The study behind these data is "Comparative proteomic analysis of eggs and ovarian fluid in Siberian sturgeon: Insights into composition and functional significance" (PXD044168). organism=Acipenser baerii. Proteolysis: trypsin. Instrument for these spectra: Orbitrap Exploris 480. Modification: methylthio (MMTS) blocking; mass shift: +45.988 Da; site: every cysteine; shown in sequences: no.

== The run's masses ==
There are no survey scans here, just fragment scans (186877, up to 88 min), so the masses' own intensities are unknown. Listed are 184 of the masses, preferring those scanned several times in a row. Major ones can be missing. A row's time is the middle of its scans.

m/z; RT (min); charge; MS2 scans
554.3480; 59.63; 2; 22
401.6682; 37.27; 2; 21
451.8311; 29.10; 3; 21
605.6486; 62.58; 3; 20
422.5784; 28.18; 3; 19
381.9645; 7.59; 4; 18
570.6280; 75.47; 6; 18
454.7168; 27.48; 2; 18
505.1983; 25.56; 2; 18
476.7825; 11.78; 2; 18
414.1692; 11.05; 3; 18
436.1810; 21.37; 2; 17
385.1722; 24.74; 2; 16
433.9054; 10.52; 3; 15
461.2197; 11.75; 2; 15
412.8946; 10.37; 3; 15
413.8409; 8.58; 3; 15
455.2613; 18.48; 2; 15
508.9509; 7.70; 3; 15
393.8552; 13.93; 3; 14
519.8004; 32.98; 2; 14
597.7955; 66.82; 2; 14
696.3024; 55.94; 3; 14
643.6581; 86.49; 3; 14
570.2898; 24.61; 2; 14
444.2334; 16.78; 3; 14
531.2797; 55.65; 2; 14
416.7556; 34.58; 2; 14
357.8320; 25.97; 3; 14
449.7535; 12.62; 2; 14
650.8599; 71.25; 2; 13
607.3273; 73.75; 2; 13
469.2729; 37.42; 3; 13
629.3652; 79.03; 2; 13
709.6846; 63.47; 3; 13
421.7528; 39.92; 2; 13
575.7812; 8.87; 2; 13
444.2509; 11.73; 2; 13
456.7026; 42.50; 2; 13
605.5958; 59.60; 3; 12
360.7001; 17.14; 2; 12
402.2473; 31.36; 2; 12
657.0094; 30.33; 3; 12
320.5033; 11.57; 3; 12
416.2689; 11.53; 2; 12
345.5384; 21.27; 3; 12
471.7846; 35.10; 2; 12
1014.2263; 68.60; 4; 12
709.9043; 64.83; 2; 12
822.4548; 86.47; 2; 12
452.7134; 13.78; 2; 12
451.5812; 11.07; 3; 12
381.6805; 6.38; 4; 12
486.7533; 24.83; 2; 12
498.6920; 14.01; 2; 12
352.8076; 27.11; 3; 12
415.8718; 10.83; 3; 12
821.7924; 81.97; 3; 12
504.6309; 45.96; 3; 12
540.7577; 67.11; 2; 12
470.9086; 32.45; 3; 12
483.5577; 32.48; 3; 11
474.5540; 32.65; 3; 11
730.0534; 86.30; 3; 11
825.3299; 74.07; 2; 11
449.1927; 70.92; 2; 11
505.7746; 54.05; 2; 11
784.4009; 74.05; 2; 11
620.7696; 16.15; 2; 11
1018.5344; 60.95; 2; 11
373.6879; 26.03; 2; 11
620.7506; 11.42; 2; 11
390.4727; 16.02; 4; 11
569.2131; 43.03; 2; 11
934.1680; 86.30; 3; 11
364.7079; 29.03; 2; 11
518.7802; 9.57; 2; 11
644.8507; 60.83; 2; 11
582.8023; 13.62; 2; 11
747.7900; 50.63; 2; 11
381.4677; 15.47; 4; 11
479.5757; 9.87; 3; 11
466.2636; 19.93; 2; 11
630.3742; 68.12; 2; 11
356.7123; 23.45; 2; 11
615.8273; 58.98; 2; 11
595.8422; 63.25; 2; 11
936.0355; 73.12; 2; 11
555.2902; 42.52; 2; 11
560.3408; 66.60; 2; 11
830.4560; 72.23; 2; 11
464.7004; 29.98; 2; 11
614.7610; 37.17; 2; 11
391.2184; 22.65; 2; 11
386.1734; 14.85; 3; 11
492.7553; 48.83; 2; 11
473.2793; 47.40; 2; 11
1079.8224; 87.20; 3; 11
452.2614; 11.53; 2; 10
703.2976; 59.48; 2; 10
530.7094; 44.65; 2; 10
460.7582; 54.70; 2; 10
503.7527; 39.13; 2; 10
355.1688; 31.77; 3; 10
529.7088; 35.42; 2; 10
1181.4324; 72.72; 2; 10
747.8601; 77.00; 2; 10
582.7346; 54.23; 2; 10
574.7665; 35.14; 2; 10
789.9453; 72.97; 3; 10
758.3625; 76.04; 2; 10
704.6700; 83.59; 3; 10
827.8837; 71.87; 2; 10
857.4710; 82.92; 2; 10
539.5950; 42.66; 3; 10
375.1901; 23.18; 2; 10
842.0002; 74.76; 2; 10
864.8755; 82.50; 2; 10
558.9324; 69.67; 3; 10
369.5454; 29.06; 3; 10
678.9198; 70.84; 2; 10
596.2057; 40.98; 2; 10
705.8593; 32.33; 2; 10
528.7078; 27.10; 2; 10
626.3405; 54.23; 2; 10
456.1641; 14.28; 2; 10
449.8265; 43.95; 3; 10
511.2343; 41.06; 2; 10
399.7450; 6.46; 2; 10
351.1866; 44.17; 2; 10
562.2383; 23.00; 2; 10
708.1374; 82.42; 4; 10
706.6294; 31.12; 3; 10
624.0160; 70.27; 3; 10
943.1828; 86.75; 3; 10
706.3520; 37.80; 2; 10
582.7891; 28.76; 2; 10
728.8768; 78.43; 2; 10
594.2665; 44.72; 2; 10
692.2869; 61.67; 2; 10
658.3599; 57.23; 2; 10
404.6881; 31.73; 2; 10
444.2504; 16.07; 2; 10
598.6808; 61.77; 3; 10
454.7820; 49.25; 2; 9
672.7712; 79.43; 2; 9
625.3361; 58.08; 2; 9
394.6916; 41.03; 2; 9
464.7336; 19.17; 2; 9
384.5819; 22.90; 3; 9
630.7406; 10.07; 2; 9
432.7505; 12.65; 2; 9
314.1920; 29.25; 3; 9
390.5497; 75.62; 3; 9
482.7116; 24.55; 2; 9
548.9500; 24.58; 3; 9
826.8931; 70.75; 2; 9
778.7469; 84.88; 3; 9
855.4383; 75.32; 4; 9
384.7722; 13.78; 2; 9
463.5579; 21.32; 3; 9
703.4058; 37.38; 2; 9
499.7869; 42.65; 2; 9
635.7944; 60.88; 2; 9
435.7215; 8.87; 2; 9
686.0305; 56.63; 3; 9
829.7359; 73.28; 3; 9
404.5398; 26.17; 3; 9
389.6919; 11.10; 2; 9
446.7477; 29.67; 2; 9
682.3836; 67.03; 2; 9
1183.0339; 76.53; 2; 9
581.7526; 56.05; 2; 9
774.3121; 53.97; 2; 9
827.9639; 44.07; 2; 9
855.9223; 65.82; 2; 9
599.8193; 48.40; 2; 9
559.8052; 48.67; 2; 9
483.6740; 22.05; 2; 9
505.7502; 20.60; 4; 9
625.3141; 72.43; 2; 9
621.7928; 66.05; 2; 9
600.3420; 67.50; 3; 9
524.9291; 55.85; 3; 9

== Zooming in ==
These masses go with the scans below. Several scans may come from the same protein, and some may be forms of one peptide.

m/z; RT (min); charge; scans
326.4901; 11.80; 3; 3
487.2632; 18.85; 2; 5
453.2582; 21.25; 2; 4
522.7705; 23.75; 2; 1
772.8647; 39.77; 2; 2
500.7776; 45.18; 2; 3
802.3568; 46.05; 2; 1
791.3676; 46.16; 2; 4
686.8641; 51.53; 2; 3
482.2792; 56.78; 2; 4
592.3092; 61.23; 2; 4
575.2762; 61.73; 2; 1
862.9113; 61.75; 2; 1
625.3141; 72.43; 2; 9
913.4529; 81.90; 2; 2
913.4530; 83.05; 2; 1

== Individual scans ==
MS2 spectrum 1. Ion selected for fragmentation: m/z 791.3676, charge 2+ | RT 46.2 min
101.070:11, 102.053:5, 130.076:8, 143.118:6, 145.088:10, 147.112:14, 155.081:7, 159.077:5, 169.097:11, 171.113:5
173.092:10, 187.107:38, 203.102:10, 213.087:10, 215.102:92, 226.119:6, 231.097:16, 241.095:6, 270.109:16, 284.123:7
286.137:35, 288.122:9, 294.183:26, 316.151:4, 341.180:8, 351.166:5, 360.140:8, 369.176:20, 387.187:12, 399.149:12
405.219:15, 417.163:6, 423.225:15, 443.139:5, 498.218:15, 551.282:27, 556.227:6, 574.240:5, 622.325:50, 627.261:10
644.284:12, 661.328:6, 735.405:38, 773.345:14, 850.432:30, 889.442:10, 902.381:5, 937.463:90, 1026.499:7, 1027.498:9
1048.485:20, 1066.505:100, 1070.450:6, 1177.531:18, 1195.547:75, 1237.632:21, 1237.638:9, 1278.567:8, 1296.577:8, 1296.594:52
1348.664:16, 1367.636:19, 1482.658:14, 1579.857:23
Best match: VDATEESDLAQEFK, probability 99%
Fragment assignments: 101.070 = imm Q | 147.112 = y1+ | 155.081 = AT-H2O internal | 173.092 = AT internal | 187.107 = a2+ | 203.102 = TE-CO internal | 213.087 = TE-H2O internal | 215.102 = b2+ | 231.097 = TE internal | 286.137 = b3+ | 294.183 = y2+ | 316.151 = SDL internal | 360.140 = TEE internal | 369.176 = b4-H2O+ | 387.187 = b4+ | 417.163 = DATE internal | 423.225 = y3+ | 498.218 = b5-H2O+ | 551.282 = y4+ | 622.325 = y5+ | 627.261 = b6-H2O+ | 735.405 = y6+ | 850.432 = y7+ | 937.463 = y8+ | 1048.485 = y9-H2O+ | 1066.505 = y9+ | 1177.531 = y10-H2O+ | 1195.547 = y10+ | 1296.594 = y11+ | 1367.636 = y12+ | 1482.658 = y13+

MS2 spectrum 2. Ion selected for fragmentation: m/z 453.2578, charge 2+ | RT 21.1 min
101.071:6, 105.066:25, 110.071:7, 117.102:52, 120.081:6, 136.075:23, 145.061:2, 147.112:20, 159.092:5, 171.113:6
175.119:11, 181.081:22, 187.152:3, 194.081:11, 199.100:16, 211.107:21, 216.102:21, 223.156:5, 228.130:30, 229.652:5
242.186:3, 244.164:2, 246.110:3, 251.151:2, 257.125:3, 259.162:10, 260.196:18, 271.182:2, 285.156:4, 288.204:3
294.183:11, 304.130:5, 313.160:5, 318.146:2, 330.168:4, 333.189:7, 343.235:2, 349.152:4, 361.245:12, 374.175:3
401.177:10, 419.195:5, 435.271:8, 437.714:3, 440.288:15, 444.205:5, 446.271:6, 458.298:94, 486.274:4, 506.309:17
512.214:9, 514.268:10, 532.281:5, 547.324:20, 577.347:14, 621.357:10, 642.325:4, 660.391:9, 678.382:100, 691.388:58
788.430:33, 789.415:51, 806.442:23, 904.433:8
Best match: VQGYPTIK, probability 99%
Fragment assignments: 101.071 = imm Q | 136.075 = imm Y | 147.112 = y1+ | 211.107 = b2-NH3+ | 228.130 = b2+ | 229.652 = y4++ | 242.186 = y2-H2O+ | 260.196 = y2+ | 285.156 = b3+ | 318.146 = GYP internal | 343.235 = y3-H2O+ | 349.152 = QGY internal | 361.245 = y3+ | 419.195 = GYPT internal | 440.288 = y4-H2O+ | 458.298 = y4+ | 621.357 = y5+ | 678.382 = y6+ | 788.430 = y7-H2O+ | 789.415 = y7-NH3+ | 806.442 = y7+
Probable co-eluting peptide: SQNAAFIR, 2+, precursor 453.74. Ions: 175.119 = y1+ | 288.204 = y2+ | 401.177 = b4+ | 435.271 = y3+ | 506.309 = y4+ | 577.347 = y5+ | 691.388 = y6+

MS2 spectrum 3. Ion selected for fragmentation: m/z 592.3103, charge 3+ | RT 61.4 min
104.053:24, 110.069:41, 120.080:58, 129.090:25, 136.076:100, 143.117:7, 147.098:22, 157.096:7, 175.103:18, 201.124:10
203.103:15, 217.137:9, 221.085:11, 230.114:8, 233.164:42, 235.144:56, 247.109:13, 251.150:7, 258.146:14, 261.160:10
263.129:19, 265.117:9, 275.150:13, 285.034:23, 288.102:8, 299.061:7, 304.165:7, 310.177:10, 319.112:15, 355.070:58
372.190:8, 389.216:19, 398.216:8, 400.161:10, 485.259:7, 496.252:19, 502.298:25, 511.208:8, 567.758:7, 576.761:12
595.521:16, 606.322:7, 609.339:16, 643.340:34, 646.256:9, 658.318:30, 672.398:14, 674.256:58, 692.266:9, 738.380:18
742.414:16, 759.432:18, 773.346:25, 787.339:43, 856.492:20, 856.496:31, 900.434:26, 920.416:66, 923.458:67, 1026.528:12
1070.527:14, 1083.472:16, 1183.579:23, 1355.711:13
Best match: EYDFHLLPSGIINQK selected as M+1, probability 90%
Fragment assignments: 110.069 = imm H | 120.080 = imm F | 136.076 = imm Y | 258.146 = y2-NH3+ | 265.117 = a2+ | 372.190 = y3-NH3+ | 389.216 = y3+ | 398.216 = FHL internal | 400.161 = DFH internal | 502.298 = y4+ | 672.398 = y6+ | 674.256 = b5-H2O+ | 692.266 = b5+ | 742.414 = y7-NH3+ | 759.432 = y7+ | 787.339 = b6-H2O+ | 856.492 = y8+ | 900.434 = b7-H2O+

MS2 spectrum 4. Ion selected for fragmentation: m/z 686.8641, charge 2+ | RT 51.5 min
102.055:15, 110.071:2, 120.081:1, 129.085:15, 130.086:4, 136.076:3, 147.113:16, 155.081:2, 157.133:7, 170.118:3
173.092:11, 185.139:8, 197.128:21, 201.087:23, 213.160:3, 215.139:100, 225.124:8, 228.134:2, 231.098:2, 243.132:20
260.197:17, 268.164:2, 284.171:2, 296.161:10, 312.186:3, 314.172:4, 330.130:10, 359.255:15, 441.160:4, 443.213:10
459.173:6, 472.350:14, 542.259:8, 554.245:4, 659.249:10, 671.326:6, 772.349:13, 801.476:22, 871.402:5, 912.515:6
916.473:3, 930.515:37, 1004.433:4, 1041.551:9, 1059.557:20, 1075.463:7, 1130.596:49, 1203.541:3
Best match: EIAEEDDVLVLK, probability 99%
Fragment assignments: 102.055 = a1+ | 130.086 = y1-NH3+ | 147.113 = y1+ | 173.092 = AE-CO internal | 201.087 = AE internal | 213.160 = VL internal | 215.139 = a2+ | 225.124 = b2-H2O+ | 243.132 = b2+ | 260.197 = y2+ | 296.161 = b3-H2O+ | 314.172 = b3+ | 330.130 = AEE internal | 443.213 = b4+ | 459.173 = EDDV internal | 472.350 = y4+ | 554.245 = b5-H2O+ | 801.476 = y7+ | 930.515 = y8+ | 1041.551 = y9-H2O+ | 1059.557 = y9+ | 1130.596 = y10+

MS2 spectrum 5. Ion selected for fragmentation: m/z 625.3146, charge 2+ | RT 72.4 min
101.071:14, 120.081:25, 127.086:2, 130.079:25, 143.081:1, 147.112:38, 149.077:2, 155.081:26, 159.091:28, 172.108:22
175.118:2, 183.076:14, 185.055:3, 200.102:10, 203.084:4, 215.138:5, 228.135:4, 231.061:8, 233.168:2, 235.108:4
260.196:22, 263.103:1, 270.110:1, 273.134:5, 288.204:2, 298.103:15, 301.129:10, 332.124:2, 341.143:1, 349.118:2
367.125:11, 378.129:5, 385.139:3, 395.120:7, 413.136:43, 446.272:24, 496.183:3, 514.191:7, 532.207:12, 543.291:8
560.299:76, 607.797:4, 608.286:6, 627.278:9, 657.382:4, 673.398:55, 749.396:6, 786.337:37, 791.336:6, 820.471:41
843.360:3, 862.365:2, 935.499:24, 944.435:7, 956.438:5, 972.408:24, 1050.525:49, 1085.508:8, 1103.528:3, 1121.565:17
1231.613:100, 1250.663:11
Best match: QADDFINWLK, probability 99%
Fragment assignments: 101.071 = a1+ | 120.081 = imm F | 147.112 = y1+ | 159.091 = imm W | 172.108 = a2+ | 183.076 = b2-NH3+ | 200.102 = b2+ | 228.135 = IN internal | 231.061 = DD internal | 235.108 = DF-CO internal | 260.196 = y2+ | 263.103 = DF internal | 273.134 = NW-CO internal | 298.103 = b3-NH3+ | 301.129 = NW internal | 378.129 = DDF internal | 413.136 = b4-NH3+ | 446.272 = y3+ | 543.291 = y4-NH3+ | 673.398 = y5+ | 786.337 = b7-H2O+ | 820.471 = y6+ | 935.499 = y7+ | 972.408 = b8-H2O+ | 1050.525 = y8+ | 1085.508 = b9-H2O+ | 1103.528 = b9+ | 1121.565 = y9+

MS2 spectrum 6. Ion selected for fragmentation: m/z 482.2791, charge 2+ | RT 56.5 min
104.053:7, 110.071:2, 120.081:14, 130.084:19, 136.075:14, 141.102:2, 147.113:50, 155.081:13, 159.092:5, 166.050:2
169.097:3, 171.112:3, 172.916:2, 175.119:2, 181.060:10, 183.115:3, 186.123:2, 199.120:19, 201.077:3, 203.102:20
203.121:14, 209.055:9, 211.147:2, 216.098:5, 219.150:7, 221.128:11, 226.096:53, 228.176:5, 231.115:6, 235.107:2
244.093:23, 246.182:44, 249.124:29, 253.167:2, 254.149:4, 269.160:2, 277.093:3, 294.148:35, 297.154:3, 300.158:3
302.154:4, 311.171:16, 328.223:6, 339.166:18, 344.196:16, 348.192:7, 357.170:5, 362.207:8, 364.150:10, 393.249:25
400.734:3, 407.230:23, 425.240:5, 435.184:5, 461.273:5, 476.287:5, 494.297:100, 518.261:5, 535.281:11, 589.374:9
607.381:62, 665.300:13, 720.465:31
Best match: ENLLTFVK, probability 99%
Fragment assignments: 120.081 = imm F | 130.084 = y1-NH3+ | 147.113 = y1+ | 216.098 = a2+ | 221.128 = TF-CO internal | 244.093 = b2+ | 246.182 = y2+ | 249.124 = TF internal | 328.223 = LLT internal | 339.166 = b3-H2O+ | 344.196 = LTF-H2O internal | 348.192 = TFV internal | 362.207 = LTF internal | 393.249 = y3+ | 461.273 = LTFV internal | 476.287 = y4-H2O+ | 494.297 = y4+ | 589.374 = y5-H2O+ | 607.381 = y5+ | 720.465 = y6+

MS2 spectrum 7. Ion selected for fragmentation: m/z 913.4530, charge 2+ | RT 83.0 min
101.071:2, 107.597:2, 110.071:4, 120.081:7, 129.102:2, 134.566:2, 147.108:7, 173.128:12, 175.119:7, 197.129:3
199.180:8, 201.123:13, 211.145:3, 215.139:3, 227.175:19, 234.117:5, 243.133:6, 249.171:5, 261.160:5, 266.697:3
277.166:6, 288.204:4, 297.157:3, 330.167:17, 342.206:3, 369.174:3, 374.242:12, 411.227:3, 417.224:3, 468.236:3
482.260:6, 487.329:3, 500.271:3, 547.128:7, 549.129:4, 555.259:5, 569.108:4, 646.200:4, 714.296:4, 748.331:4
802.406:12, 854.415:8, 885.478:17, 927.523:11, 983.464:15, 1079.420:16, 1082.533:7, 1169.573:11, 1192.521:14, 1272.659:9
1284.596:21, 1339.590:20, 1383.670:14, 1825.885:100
Best match: ILFIFIDSESEDNQR, probability 99%
Fragment assignments: 101.071 = imm Q | 120.081 = imm F | 175.119 = y1+ | 199.180 = a2+ | 227.175 = b2+ | 374.242 = b3+ | 417.224 = y3+ | 487.329 = b4+ | 748.331 = y6+ | 1079.420 = y9+ | 1192.521 = y10+ | 1339.590 = y11+

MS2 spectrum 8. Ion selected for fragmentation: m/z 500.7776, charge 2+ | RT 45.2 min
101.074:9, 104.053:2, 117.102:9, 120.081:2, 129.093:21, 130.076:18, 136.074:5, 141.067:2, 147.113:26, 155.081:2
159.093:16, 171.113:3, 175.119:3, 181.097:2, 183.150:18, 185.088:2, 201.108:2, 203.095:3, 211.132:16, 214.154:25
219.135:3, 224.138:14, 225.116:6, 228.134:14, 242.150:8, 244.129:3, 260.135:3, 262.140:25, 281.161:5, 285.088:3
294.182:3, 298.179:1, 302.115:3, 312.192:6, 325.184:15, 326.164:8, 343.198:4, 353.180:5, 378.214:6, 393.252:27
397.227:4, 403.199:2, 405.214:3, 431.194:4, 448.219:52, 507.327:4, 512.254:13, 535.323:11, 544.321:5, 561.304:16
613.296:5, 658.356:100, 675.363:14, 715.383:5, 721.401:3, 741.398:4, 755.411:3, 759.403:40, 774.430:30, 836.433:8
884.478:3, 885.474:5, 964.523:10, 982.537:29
Best match: QLTPIWDK, probability 99%
Fragment assignments: 147.113 = y1+ | 159.093 = imm W | 214.154 = a2+ | 224.138 = b2-H2O+ | 242.150 = b2+ | 244.129 = y2-H2O+ | 262.140 = y2+ | 294.182 = LTP-H2O internal | 302.115 = WD internal | 312.192 = LTP internal | 325.184 = b3-H2O+ | 343.198 = b3+ | 431.194 = y3-NH3+ | 448.219 = y3+ | 535.323 = b5-H2O+ | 561.304 = y4+ | 658.356 = y5+ | 721.401 = b6-H2O+ | 741.398 = y6-H2O+ | 759.403 = y6+ | 836.433 = b7-H2O+

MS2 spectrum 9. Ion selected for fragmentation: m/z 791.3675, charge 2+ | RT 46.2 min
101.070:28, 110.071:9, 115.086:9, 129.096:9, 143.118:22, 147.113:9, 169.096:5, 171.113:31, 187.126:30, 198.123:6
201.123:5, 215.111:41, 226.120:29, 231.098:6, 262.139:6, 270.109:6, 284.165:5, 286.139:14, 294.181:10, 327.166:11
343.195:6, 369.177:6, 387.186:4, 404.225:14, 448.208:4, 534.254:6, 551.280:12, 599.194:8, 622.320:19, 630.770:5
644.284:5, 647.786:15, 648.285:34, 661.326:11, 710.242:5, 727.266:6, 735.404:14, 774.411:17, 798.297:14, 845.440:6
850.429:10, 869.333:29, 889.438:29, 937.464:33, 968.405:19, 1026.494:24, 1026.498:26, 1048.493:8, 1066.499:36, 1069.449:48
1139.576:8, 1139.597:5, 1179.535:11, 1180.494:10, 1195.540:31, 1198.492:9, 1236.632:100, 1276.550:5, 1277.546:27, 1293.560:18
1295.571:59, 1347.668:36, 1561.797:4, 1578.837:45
The same precursor as scan 1 and at about the same time. Shared peaks include scan 1's y2+, y4+, y5+, y6+, y7+, y8+, y9+ and y10+.
Best match: VDATEESDLAQEFK, probability 98%
Fragment assignments: 101.070 = imm Q | 147.113 = y1+ | 286.139 = b3+ | 294.181 = y2+ | 369.177 = b4-H2O+ | 387.186 = b4+ | 534.254 = y4-NH3+ | 551.280 = y4+ | 622.320 = y5+ | 735.404 = y6+ | 850.429 = y7+ | 937.464 = y8+ | 1048.493 = y9-H2O+ | 1066.499 = y9+ | 1195.540 = y10+
Probable co-eluting peptide: TLQPLHDLAADAASR, 2+, precursor 789.92. Ions: 343.195 = b3+ | 404.225 = y4+ | 661.326 = y7+ | 774.411 = y8+ | 889.438 = y9+ | 1026.494 = y10+ | 1139.576 = y11+ | 1236.632 = y12+

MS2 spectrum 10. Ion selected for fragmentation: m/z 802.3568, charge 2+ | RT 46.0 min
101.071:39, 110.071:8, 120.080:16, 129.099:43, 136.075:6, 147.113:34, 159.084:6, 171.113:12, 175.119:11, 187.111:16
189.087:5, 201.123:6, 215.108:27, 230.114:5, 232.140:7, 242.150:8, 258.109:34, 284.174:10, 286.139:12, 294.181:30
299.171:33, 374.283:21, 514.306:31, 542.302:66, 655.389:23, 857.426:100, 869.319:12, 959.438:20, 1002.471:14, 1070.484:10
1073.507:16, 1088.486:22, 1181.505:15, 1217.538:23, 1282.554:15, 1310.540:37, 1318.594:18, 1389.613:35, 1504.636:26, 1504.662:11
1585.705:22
Relative to scan 1, this peptide measures about 21.98 Da heavier. Recurring here: scan 1's b3+, y1+ and y2+. Shifted by that mass: scan 1's y8+ to 959.438, y9+ to 1088.486, y10+ to 1217.538, y11+ to 1318.594, y12+ to 1389.613.
Best match: VDATEESDLAQEFK + a sodium ion in place of a proton (+21.982 Da) (site open), probability 90%
Fragment assignments: 101.071 = imm Q | 120.080 = imm F | 147.113 = y1+ | 187.111 = a2+ | 286.139 = b3+ | 294.181 = y2+ | 869.319 = b8+ | 959.438 = y8+ | 1070.484 = y9-H2O+ | 1088.486 = y9+ | 1181.505 = b11+ | 1217.538 = y10+ | 1310.540 = b12+ | 1318.594 = y11+ | 1389.613 = y12+ | 1504.636 = y13+

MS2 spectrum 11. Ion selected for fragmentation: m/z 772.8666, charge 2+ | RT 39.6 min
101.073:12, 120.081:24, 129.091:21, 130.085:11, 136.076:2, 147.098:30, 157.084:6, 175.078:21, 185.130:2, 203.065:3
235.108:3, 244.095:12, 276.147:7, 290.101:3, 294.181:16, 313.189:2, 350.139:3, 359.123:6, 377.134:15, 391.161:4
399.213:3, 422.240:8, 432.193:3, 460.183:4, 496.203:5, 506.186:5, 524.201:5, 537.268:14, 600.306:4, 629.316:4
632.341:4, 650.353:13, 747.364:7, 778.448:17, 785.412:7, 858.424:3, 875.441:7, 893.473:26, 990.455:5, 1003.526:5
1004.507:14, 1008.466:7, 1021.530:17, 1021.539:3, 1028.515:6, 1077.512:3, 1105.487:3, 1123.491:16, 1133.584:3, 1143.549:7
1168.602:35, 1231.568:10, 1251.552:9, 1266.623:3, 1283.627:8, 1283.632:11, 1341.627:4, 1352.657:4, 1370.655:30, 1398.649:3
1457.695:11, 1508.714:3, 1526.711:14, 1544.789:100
Best match: SSSDFQDKLDQFK, probability 99%
Fragment assignments: 120.081 = imm F | 130.085 = y1-NH3+ | 203.065 = SD internal | 244.095 = b3-H2O+ | 290.101 = SSD internal | 294.181 = y2+ | 359.123 = b4-H2O+ | 377.134 = b4+ | 391.161 = DFQ internal | 422.240 = y3+ | 496.203 = a5+ | 506.186 = b5-H2O+ | 524.201 = b5+ | 537.268 = y4+ | 632.341 = y5-H2O+ | 650.353 = y5+ | 778.448 = y6+ | 893.473 = y7+ | 990.455 = b9-H2O+ | 1003.526 = y8-H2O+ | 1004.507 = y8-NH3+ | 1008.466 = b9+ | 1021.530 = y8+ | 1105.487 = b10-H2O+ | 1123.491 = b10+ | 1168.602 = y9+ | 1251.552 = b11+ | 1283.627 = y10+ | 1352.657 = y11-H2O+ | 1370.655 = y11+ | 1457.695 = y12+

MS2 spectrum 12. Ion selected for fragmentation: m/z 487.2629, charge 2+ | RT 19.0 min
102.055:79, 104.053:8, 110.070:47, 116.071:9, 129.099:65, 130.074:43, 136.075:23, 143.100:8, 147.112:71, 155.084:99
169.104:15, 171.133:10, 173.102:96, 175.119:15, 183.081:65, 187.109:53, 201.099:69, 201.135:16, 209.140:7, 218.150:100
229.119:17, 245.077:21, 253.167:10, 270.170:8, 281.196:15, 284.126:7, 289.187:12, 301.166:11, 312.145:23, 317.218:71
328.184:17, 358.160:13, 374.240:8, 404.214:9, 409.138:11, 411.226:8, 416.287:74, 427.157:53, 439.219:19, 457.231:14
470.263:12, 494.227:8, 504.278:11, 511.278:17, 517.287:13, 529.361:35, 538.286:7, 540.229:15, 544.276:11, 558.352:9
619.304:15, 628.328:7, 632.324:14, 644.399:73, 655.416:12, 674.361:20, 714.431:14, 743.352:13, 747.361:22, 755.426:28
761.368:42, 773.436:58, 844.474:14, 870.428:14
Best match: EAEDIVVAK, probability 99%
Fragment assignments: 102.055 = a1+ | 147.112 = y1+ | 218.150 = y2+ | 317.218 = y3+ | 328.184 = DIV internal | 358.160 = EDI internal | 416.287 = y4+ | 457.231 = EDIV internal | 529.361 = y5+ | 540.229 = b5-H2O+ | 644.399 = y6+ | 755.426 = y7-H2O+ | 773.436 = y7+ | 844.474 = y8+

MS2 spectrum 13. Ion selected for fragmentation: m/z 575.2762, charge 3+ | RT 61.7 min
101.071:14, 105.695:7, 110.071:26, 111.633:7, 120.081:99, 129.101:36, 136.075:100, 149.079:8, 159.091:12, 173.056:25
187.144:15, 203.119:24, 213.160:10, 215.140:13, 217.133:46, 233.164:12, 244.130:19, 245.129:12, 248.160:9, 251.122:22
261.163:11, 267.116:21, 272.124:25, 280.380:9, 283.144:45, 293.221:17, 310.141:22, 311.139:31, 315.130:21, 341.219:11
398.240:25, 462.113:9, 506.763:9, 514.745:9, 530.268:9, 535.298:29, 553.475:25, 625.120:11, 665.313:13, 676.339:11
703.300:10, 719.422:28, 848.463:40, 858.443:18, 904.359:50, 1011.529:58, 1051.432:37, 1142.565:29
Best match: DGVYFMYEAIHGPPK, probability 99%
Fragment assignments: 110.071 = imm H | 120.081 = imm F | 129.101 = y1-H2O+ | 136.075 = imm Y | 173.056 = b2+ | 244.130 = a3+ | 272.124 = b3+ | 283.144 = YF-CO internal | 311.139 = YF internal | 341.219 = y3+ | 398.240 = y4+ | 535.298 = y5+ | 719.422 = y7+ | 848.463 = y8+ | 1011.529 = y9+ | 1142.565 = y10+

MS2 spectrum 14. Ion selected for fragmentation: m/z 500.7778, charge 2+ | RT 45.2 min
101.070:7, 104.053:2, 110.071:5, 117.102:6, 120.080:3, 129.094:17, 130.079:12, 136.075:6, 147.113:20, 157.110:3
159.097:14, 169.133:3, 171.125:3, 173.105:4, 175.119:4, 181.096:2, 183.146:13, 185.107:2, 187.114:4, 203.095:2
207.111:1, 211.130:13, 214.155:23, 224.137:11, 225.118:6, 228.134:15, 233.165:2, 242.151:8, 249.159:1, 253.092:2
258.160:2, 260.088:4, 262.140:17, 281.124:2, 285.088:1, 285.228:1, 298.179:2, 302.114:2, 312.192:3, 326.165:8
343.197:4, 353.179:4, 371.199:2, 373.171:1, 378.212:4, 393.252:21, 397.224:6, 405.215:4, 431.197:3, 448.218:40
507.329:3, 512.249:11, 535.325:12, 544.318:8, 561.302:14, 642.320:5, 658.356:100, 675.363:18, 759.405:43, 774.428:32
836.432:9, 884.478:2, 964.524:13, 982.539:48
Same precursor as scan 8 and at about the same time. Recurring here: that scan's b2+, b3+, y1+, y2+, y3+, y4+, y5+ and y6+.
Best match: QLTPIWDK, probability 99%
Fragment assignments: 101.070 = a1+ | 147.113 = y1+ | 214.155 = a2+ | 224.137 = b2-H2O+ | 242.151 = b2+ | 262.140 = y2+ | 302.114 = WD internal | 312.192 = LTP internal | 343.197 = b3+ | 371.199 = y6-H2O++ | 397.224 = PIW internal | 431.197 = y3-NH3+ | 448.218 = y3+ | 512.249 = PIWD internal | 535.325 = b5-H2O+ | 561.302 = y4+ | 658.356 = y5+ | 759.405 = y6+ | 836.432 = b7-H2O+

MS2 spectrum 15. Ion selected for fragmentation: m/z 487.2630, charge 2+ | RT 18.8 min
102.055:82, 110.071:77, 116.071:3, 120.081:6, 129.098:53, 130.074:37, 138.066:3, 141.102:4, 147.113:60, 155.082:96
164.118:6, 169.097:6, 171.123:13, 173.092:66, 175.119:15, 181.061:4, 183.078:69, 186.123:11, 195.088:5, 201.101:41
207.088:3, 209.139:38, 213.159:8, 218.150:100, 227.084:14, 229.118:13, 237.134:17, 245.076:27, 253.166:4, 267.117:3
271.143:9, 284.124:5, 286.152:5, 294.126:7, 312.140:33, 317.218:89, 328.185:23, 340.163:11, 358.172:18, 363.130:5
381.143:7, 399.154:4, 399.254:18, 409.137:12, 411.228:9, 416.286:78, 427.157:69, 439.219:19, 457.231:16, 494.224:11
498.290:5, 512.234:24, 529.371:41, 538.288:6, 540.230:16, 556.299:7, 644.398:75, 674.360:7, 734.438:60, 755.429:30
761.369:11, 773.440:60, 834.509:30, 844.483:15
The same precursor as scan 12 and at about the same time. Recurring here: scan 12's y1+, y2+, y3+, y4+, y5+, y6+, y7+ and y8+.
Best match: EAEDIVVAK, probability 99%
Fragment assignments: 102.055 = a1+ | 147.113 = y1+ | 173.092 = a2+ | 183.078 = b2-H2O+ | 213.159 = IV internal | 218.150 = y2+ | 229.118 = DI internal | 245.076 = ED internal | 317.218 = y3+ | 328.185 = DIV internal | 416.286 = y4+ | 457.231 = EDIV internal | 529.371 = y5+ | 540.230 = b5-H2O+ | 644.398 = y6+ | 755.429 = y7-H2O+ | 773.440 = y7+ | 844.483 = y8+

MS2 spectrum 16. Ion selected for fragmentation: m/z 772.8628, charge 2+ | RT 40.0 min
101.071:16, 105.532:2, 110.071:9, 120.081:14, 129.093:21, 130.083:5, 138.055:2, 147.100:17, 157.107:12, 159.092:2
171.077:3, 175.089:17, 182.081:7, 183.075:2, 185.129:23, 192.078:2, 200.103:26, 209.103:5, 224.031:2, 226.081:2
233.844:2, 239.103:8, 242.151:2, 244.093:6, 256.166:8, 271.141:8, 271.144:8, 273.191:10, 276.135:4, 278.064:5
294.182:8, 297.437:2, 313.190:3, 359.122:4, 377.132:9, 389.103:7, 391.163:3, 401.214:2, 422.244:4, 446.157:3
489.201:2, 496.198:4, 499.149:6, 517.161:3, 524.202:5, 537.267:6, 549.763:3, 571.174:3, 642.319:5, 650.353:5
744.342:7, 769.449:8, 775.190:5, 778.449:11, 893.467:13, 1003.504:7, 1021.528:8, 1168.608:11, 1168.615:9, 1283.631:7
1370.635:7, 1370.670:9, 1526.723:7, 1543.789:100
The same precursor as scan 11 and at about the same time. The peaks in common include that scan's y4+, y5+, y6+, y7+, y8+, y9+, y10+ and y11+.
Best match: SSSDFQDKLDQFK, probability 99%
Fragment assignments: 101.071 = imm Q | 120.081 = imm F | 244.093 = b3-H2O+ | 294.182 = y2+ | 359.122 = b4-H2O+ | 377.132 = b4+ | 391.163 = DFQ internal | 422.244 = y3+ | 524.202 = b5+ | 537.267 = y4+ | 642.319 = y10++ | 650.353 = y5+ | 778.449 = y6+ | 893.467 = y7+ | 1003.504 = y8-H2O+ | 1021.528 = y8+ | 1168.608 = y9+ | 1283.631 = y10+ | 1370.670 = y11+

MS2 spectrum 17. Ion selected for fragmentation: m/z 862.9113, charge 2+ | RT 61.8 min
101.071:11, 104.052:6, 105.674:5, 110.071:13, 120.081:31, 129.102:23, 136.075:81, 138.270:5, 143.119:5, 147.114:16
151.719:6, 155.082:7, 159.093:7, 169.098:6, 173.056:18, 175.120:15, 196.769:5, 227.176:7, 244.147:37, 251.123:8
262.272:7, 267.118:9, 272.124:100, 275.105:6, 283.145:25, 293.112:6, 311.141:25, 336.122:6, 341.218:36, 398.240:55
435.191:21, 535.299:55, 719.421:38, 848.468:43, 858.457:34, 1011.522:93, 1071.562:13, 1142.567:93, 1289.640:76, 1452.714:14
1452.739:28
Best match: DGVYFMYEAIHGPPK selected as M+1, probability 99%
Fragment assignments: 104.052 = imm M | 110.071 = imm H | 120.081 = imm F | 129.102 = y1-H2O+ | 136.075 = imm Y | 147.114 = y1+ | 155.082 = GP internal | 173.056 = b2+ | 272.124 = b3+ | 275.105 = YE-H2O internal | 283.145 = YF-CO internal | 293.112 = YE internal | 311.141 = YF internal | 341.218 = y3+ | 398.240 = y4+ | 435.191 = b4+ | 535.299 = y5+ | 719.421 = y7+ | 848.468 = y8+ | 1011.522 = y9+ | 1142.567 = y10+ | 1289.640 = y11+ | 1452.714 = y12+

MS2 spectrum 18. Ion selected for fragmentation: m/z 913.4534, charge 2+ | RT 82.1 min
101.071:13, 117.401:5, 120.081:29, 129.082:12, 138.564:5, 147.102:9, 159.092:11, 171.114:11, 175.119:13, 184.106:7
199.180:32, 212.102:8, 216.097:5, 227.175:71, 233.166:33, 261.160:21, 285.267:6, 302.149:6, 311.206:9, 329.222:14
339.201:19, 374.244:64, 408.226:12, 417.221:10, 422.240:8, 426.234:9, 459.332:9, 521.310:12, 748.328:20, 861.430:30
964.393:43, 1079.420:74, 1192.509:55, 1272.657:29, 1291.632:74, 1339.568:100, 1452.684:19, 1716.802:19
The same precursor as scan 7. Shared peaks include scan 7's b2+, b3+, y1+, y3+, y6+, y9+, y10+ and y11+.
Best match: ILFIFIDSESEDNQR, probability 99%
Fragment assignments: 101.071 = imm Q | 120.081 = imm F | 175.119 = y1+ | 199.180 = a2+ | 227.175 = b2+ | 233.166 = LF-CO internal | 261.160 = LF internal | 374.244 = b3+ | 408.226 = FIF internal | 417.221 = y3+ | 521.310 = LFIF internal | 748.328 = y6+ | 964.393 = y8+ | 1079.420 = y9+ | 1192.509 = y10+ | 1339.568 = y11+ | 1452.684 = y12+

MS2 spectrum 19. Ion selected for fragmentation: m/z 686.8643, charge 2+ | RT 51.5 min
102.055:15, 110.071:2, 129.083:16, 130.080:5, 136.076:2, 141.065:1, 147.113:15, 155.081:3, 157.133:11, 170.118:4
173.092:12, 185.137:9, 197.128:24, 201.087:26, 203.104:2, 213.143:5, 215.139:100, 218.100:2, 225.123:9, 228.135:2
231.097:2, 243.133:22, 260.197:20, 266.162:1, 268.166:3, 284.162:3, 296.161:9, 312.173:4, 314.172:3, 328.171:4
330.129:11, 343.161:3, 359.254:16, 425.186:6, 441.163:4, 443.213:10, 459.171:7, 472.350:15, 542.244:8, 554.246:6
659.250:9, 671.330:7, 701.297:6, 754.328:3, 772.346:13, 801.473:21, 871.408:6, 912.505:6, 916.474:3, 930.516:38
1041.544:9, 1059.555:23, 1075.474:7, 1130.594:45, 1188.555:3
The same precursor as scan 4 and at about the same time. The peaks in common include that scan's b4+, y1+, y2+, y4+, y7+, y8+, y9+ and y10+.
Best match: EIAEEDDVLVLK, probability 99%
Fragment assignments: 102.055 = a1+ | 147.113 = y1+ | 173.092 = AE-CO internal | 201.087 = AE internal | 215.139 = a2+ | 225.123 = b2-H2O+ | 243.133 = b2+ | 260.197 = y2+ | 296.161 = b3-H2O+ | 314.172 = b3+ | 330.129 = AEE internal | 443.213 = b4+ | 459.171 = EDDV internal | 472.350 = y4+ | 554.246 = b5-H2O+ | 801.473 = y7+ | 912.505 = y8-H2O+ | 930.516 = y8+ | 1041.544 = y9-H2O+ | 1059.555 = y9+ | 1130.594 = y10+

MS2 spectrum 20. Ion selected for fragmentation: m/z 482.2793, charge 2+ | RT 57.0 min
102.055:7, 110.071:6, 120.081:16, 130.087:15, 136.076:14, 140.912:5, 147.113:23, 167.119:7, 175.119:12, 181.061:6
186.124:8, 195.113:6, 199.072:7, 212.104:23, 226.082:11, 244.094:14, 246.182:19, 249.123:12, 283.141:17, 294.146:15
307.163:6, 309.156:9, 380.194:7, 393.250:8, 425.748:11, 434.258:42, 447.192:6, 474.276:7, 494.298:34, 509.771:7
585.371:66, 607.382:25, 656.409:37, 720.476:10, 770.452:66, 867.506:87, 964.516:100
Same precursor as scan 6. Recurring here: that scan's b2+, y1+, y2+, y3+, y4+ and y5+.
Best match: ENLLTFVK, probability 99%
Fragment assignments: 102.055 = a1+ | 120.081 = imm F | 130.087 = y1-NH3+ | 147.113 = y1+ | 226.082 = b2-H2O+ | 244.094 = b2+ | 246.182 = y2+ | 393.250 = y3+ | 494.298 = y4+ | 607.382 = y5+

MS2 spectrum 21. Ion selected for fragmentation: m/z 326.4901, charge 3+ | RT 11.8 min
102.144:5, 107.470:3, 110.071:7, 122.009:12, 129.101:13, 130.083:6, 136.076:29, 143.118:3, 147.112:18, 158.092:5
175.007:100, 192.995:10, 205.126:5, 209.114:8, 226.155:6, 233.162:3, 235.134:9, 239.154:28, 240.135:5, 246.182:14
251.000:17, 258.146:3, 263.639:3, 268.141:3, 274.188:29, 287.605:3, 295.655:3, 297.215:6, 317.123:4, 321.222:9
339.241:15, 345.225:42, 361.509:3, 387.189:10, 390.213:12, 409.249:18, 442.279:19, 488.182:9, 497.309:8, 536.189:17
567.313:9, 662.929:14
Best match: KEECPAVR, probability 99%
Fragment assignments: 158.092 = y1-NH3+ | 240.135 = b2-H2O+ | 258.146 = b2+ | 274.188 = y2+ | 317.123 = b5++ | 345.225 = y3+ | 387.189 = b3+ | 442.279 = y4+ | 536.189 = b4+

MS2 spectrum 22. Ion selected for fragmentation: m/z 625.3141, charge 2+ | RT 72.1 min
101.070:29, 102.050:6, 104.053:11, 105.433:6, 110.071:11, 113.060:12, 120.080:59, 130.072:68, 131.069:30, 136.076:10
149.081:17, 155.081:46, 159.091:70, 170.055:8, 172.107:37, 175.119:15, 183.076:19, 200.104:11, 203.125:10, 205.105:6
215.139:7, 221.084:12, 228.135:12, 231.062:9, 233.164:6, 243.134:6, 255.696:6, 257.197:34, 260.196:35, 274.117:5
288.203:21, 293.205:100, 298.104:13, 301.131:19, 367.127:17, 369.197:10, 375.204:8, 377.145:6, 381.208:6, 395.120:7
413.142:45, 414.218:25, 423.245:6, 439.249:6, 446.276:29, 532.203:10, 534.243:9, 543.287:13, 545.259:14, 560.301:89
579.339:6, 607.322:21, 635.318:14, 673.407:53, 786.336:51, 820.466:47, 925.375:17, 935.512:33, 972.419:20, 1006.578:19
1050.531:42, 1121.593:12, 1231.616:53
Same precursor as scan 5 and at about the same time. Shared peaks include scan 5's b2+, y2+, y3+, y5+, y6+, y7+ and y8+.
Best match: QADDFINWLK, probability 99%
Fragment assignments: 101.070 = a1+ | 120.080 = imm F | 159.091 = imm W | 172.107 = a2+ | 183.076 = b2-NH3+ | 200.104 = b2+ | 260.196 = y2+ | 298.104 = b3-NH3+ | 375.204 = FIN internal | 414.218 = INW internal | 446.276 = y3+ | 543.287 = y4-NH3+ | 673.407 = y5+ | 786.336 = b7-H2O+ | 820.466 = y6+ | 935.512 = y7+ | 972.419 = b8-H2O+ | 1050.531 = y8+

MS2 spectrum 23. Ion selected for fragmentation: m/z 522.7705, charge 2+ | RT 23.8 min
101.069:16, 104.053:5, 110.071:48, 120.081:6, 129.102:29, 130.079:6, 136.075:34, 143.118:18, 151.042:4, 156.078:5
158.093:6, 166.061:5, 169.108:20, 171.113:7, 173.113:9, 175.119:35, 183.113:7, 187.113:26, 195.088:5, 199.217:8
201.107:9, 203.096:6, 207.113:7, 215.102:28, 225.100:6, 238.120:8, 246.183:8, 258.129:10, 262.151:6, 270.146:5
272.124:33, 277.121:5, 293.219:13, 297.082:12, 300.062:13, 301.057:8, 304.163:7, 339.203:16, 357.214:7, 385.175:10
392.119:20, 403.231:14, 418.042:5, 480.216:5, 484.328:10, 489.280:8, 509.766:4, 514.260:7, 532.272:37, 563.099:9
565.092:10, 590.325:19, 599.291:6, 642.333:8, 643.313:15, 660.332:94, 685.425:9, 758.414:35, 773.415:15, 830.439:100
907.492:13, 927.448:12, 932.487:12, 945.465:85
Best match: VDGLQEVER, probability 99%
Fragment assignments: 143.118 = GL-CO internal | 158.093 = y1-NH3+ | 171.113 = GL internal | 175.119 = y1+ | 215.102 = b2+ | 258.129 = y4-NH3++ | 272.124 = b3+ | 304.163 = y2+ | 403.231 = y3+ | 514.260 = prec-NH3++ | 532.272 = y4+ | 660.332 = y5+ | 773.415 = y6+ | 830.439 = y7+ | 927.448 = y8-H2O+ | 945.465 = y8+

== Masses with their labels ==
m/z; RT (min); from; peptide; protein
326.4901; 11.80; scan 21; KEECPAVR; Protein disulfide-isomerase (A0A444UQJ4)
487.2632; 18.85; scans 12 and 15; EAEDIVVAK; a variant or close relative of Protein disulfide-isomerase (A0A444UQJ4)
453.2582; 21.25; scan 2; VQGYPTIK; Protein disulfide-isomerase (A0A444UQJ4)
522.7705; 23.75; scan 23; VDGLQEVER; ADSSL1
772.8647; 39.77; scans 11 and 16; SSSDFQDKLDQFK; Protein disulfide-isomerase (A0A444UQJ4)
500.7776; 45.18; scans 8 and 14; QLTPIWDK; a variant or close relative of Protein disulfide-isomerase (A0A444UQJ4)
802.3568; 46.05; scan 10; VDATEESDLAQEFK and a sodium ion in place of a proton (+21.982 Da), position not fixed by the fragments; Protein disulfide-isomerase (A0A444UQJ4)
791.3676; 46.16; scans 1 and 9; VDATEESDLAQEFK; Protein disulfide-isomerase (A0A444UQJ4)
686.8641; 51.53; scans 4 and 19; EIAEEDDVLVLK; Protein disulfide-isomerase (A0A444UQJ4)
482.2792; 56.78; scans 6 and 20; ENLLTFVK; a variant or close relative of Protein disulfide-isomerase (A0A444UQJ4)
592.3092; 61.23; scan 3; EYDFHLLPSGIINQK selected as M+1; ADSSL1
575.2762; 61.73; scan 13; DGVYFMYEAIHGPPK; ADSSL1
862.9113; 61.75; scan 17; DGVYFMYEAIHGPPK selected as M+1; ADSSL1
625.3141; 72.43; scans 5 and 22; QADDFINWLK; Protein disulfide-isomerase (A0A444UQJ4)
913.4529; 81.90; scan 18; ILFIFIDSESEDNQR; Protein disulfide-isomerase (A0A444UQJ4)
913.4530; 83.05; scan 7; ILFIFIDSESEDNQR; Protein disulfide-isomerase (A0A444UQJ4)

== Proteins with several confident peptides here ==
- Scans 1, 2, 4, 5, 6, 7, 8, 9, 10, 11, 12, 14, 15, 16, 18, 19, 20, 21 and 22: 10 peptides of Protein disulfide-isomerase (EOD39_0113, A0A444UQJ4, Acipenser ruthenus) or of its close relatives.
- Scans 3, 13, 17 and 23: 3 peptides of Adenylosuccinate synthetase isozyme 1 (ADSSL1, A0A662YJI4, Acipenser ruthenus). These scans cover residues 78-92, 143-151 and 233-247 of its 456 residues.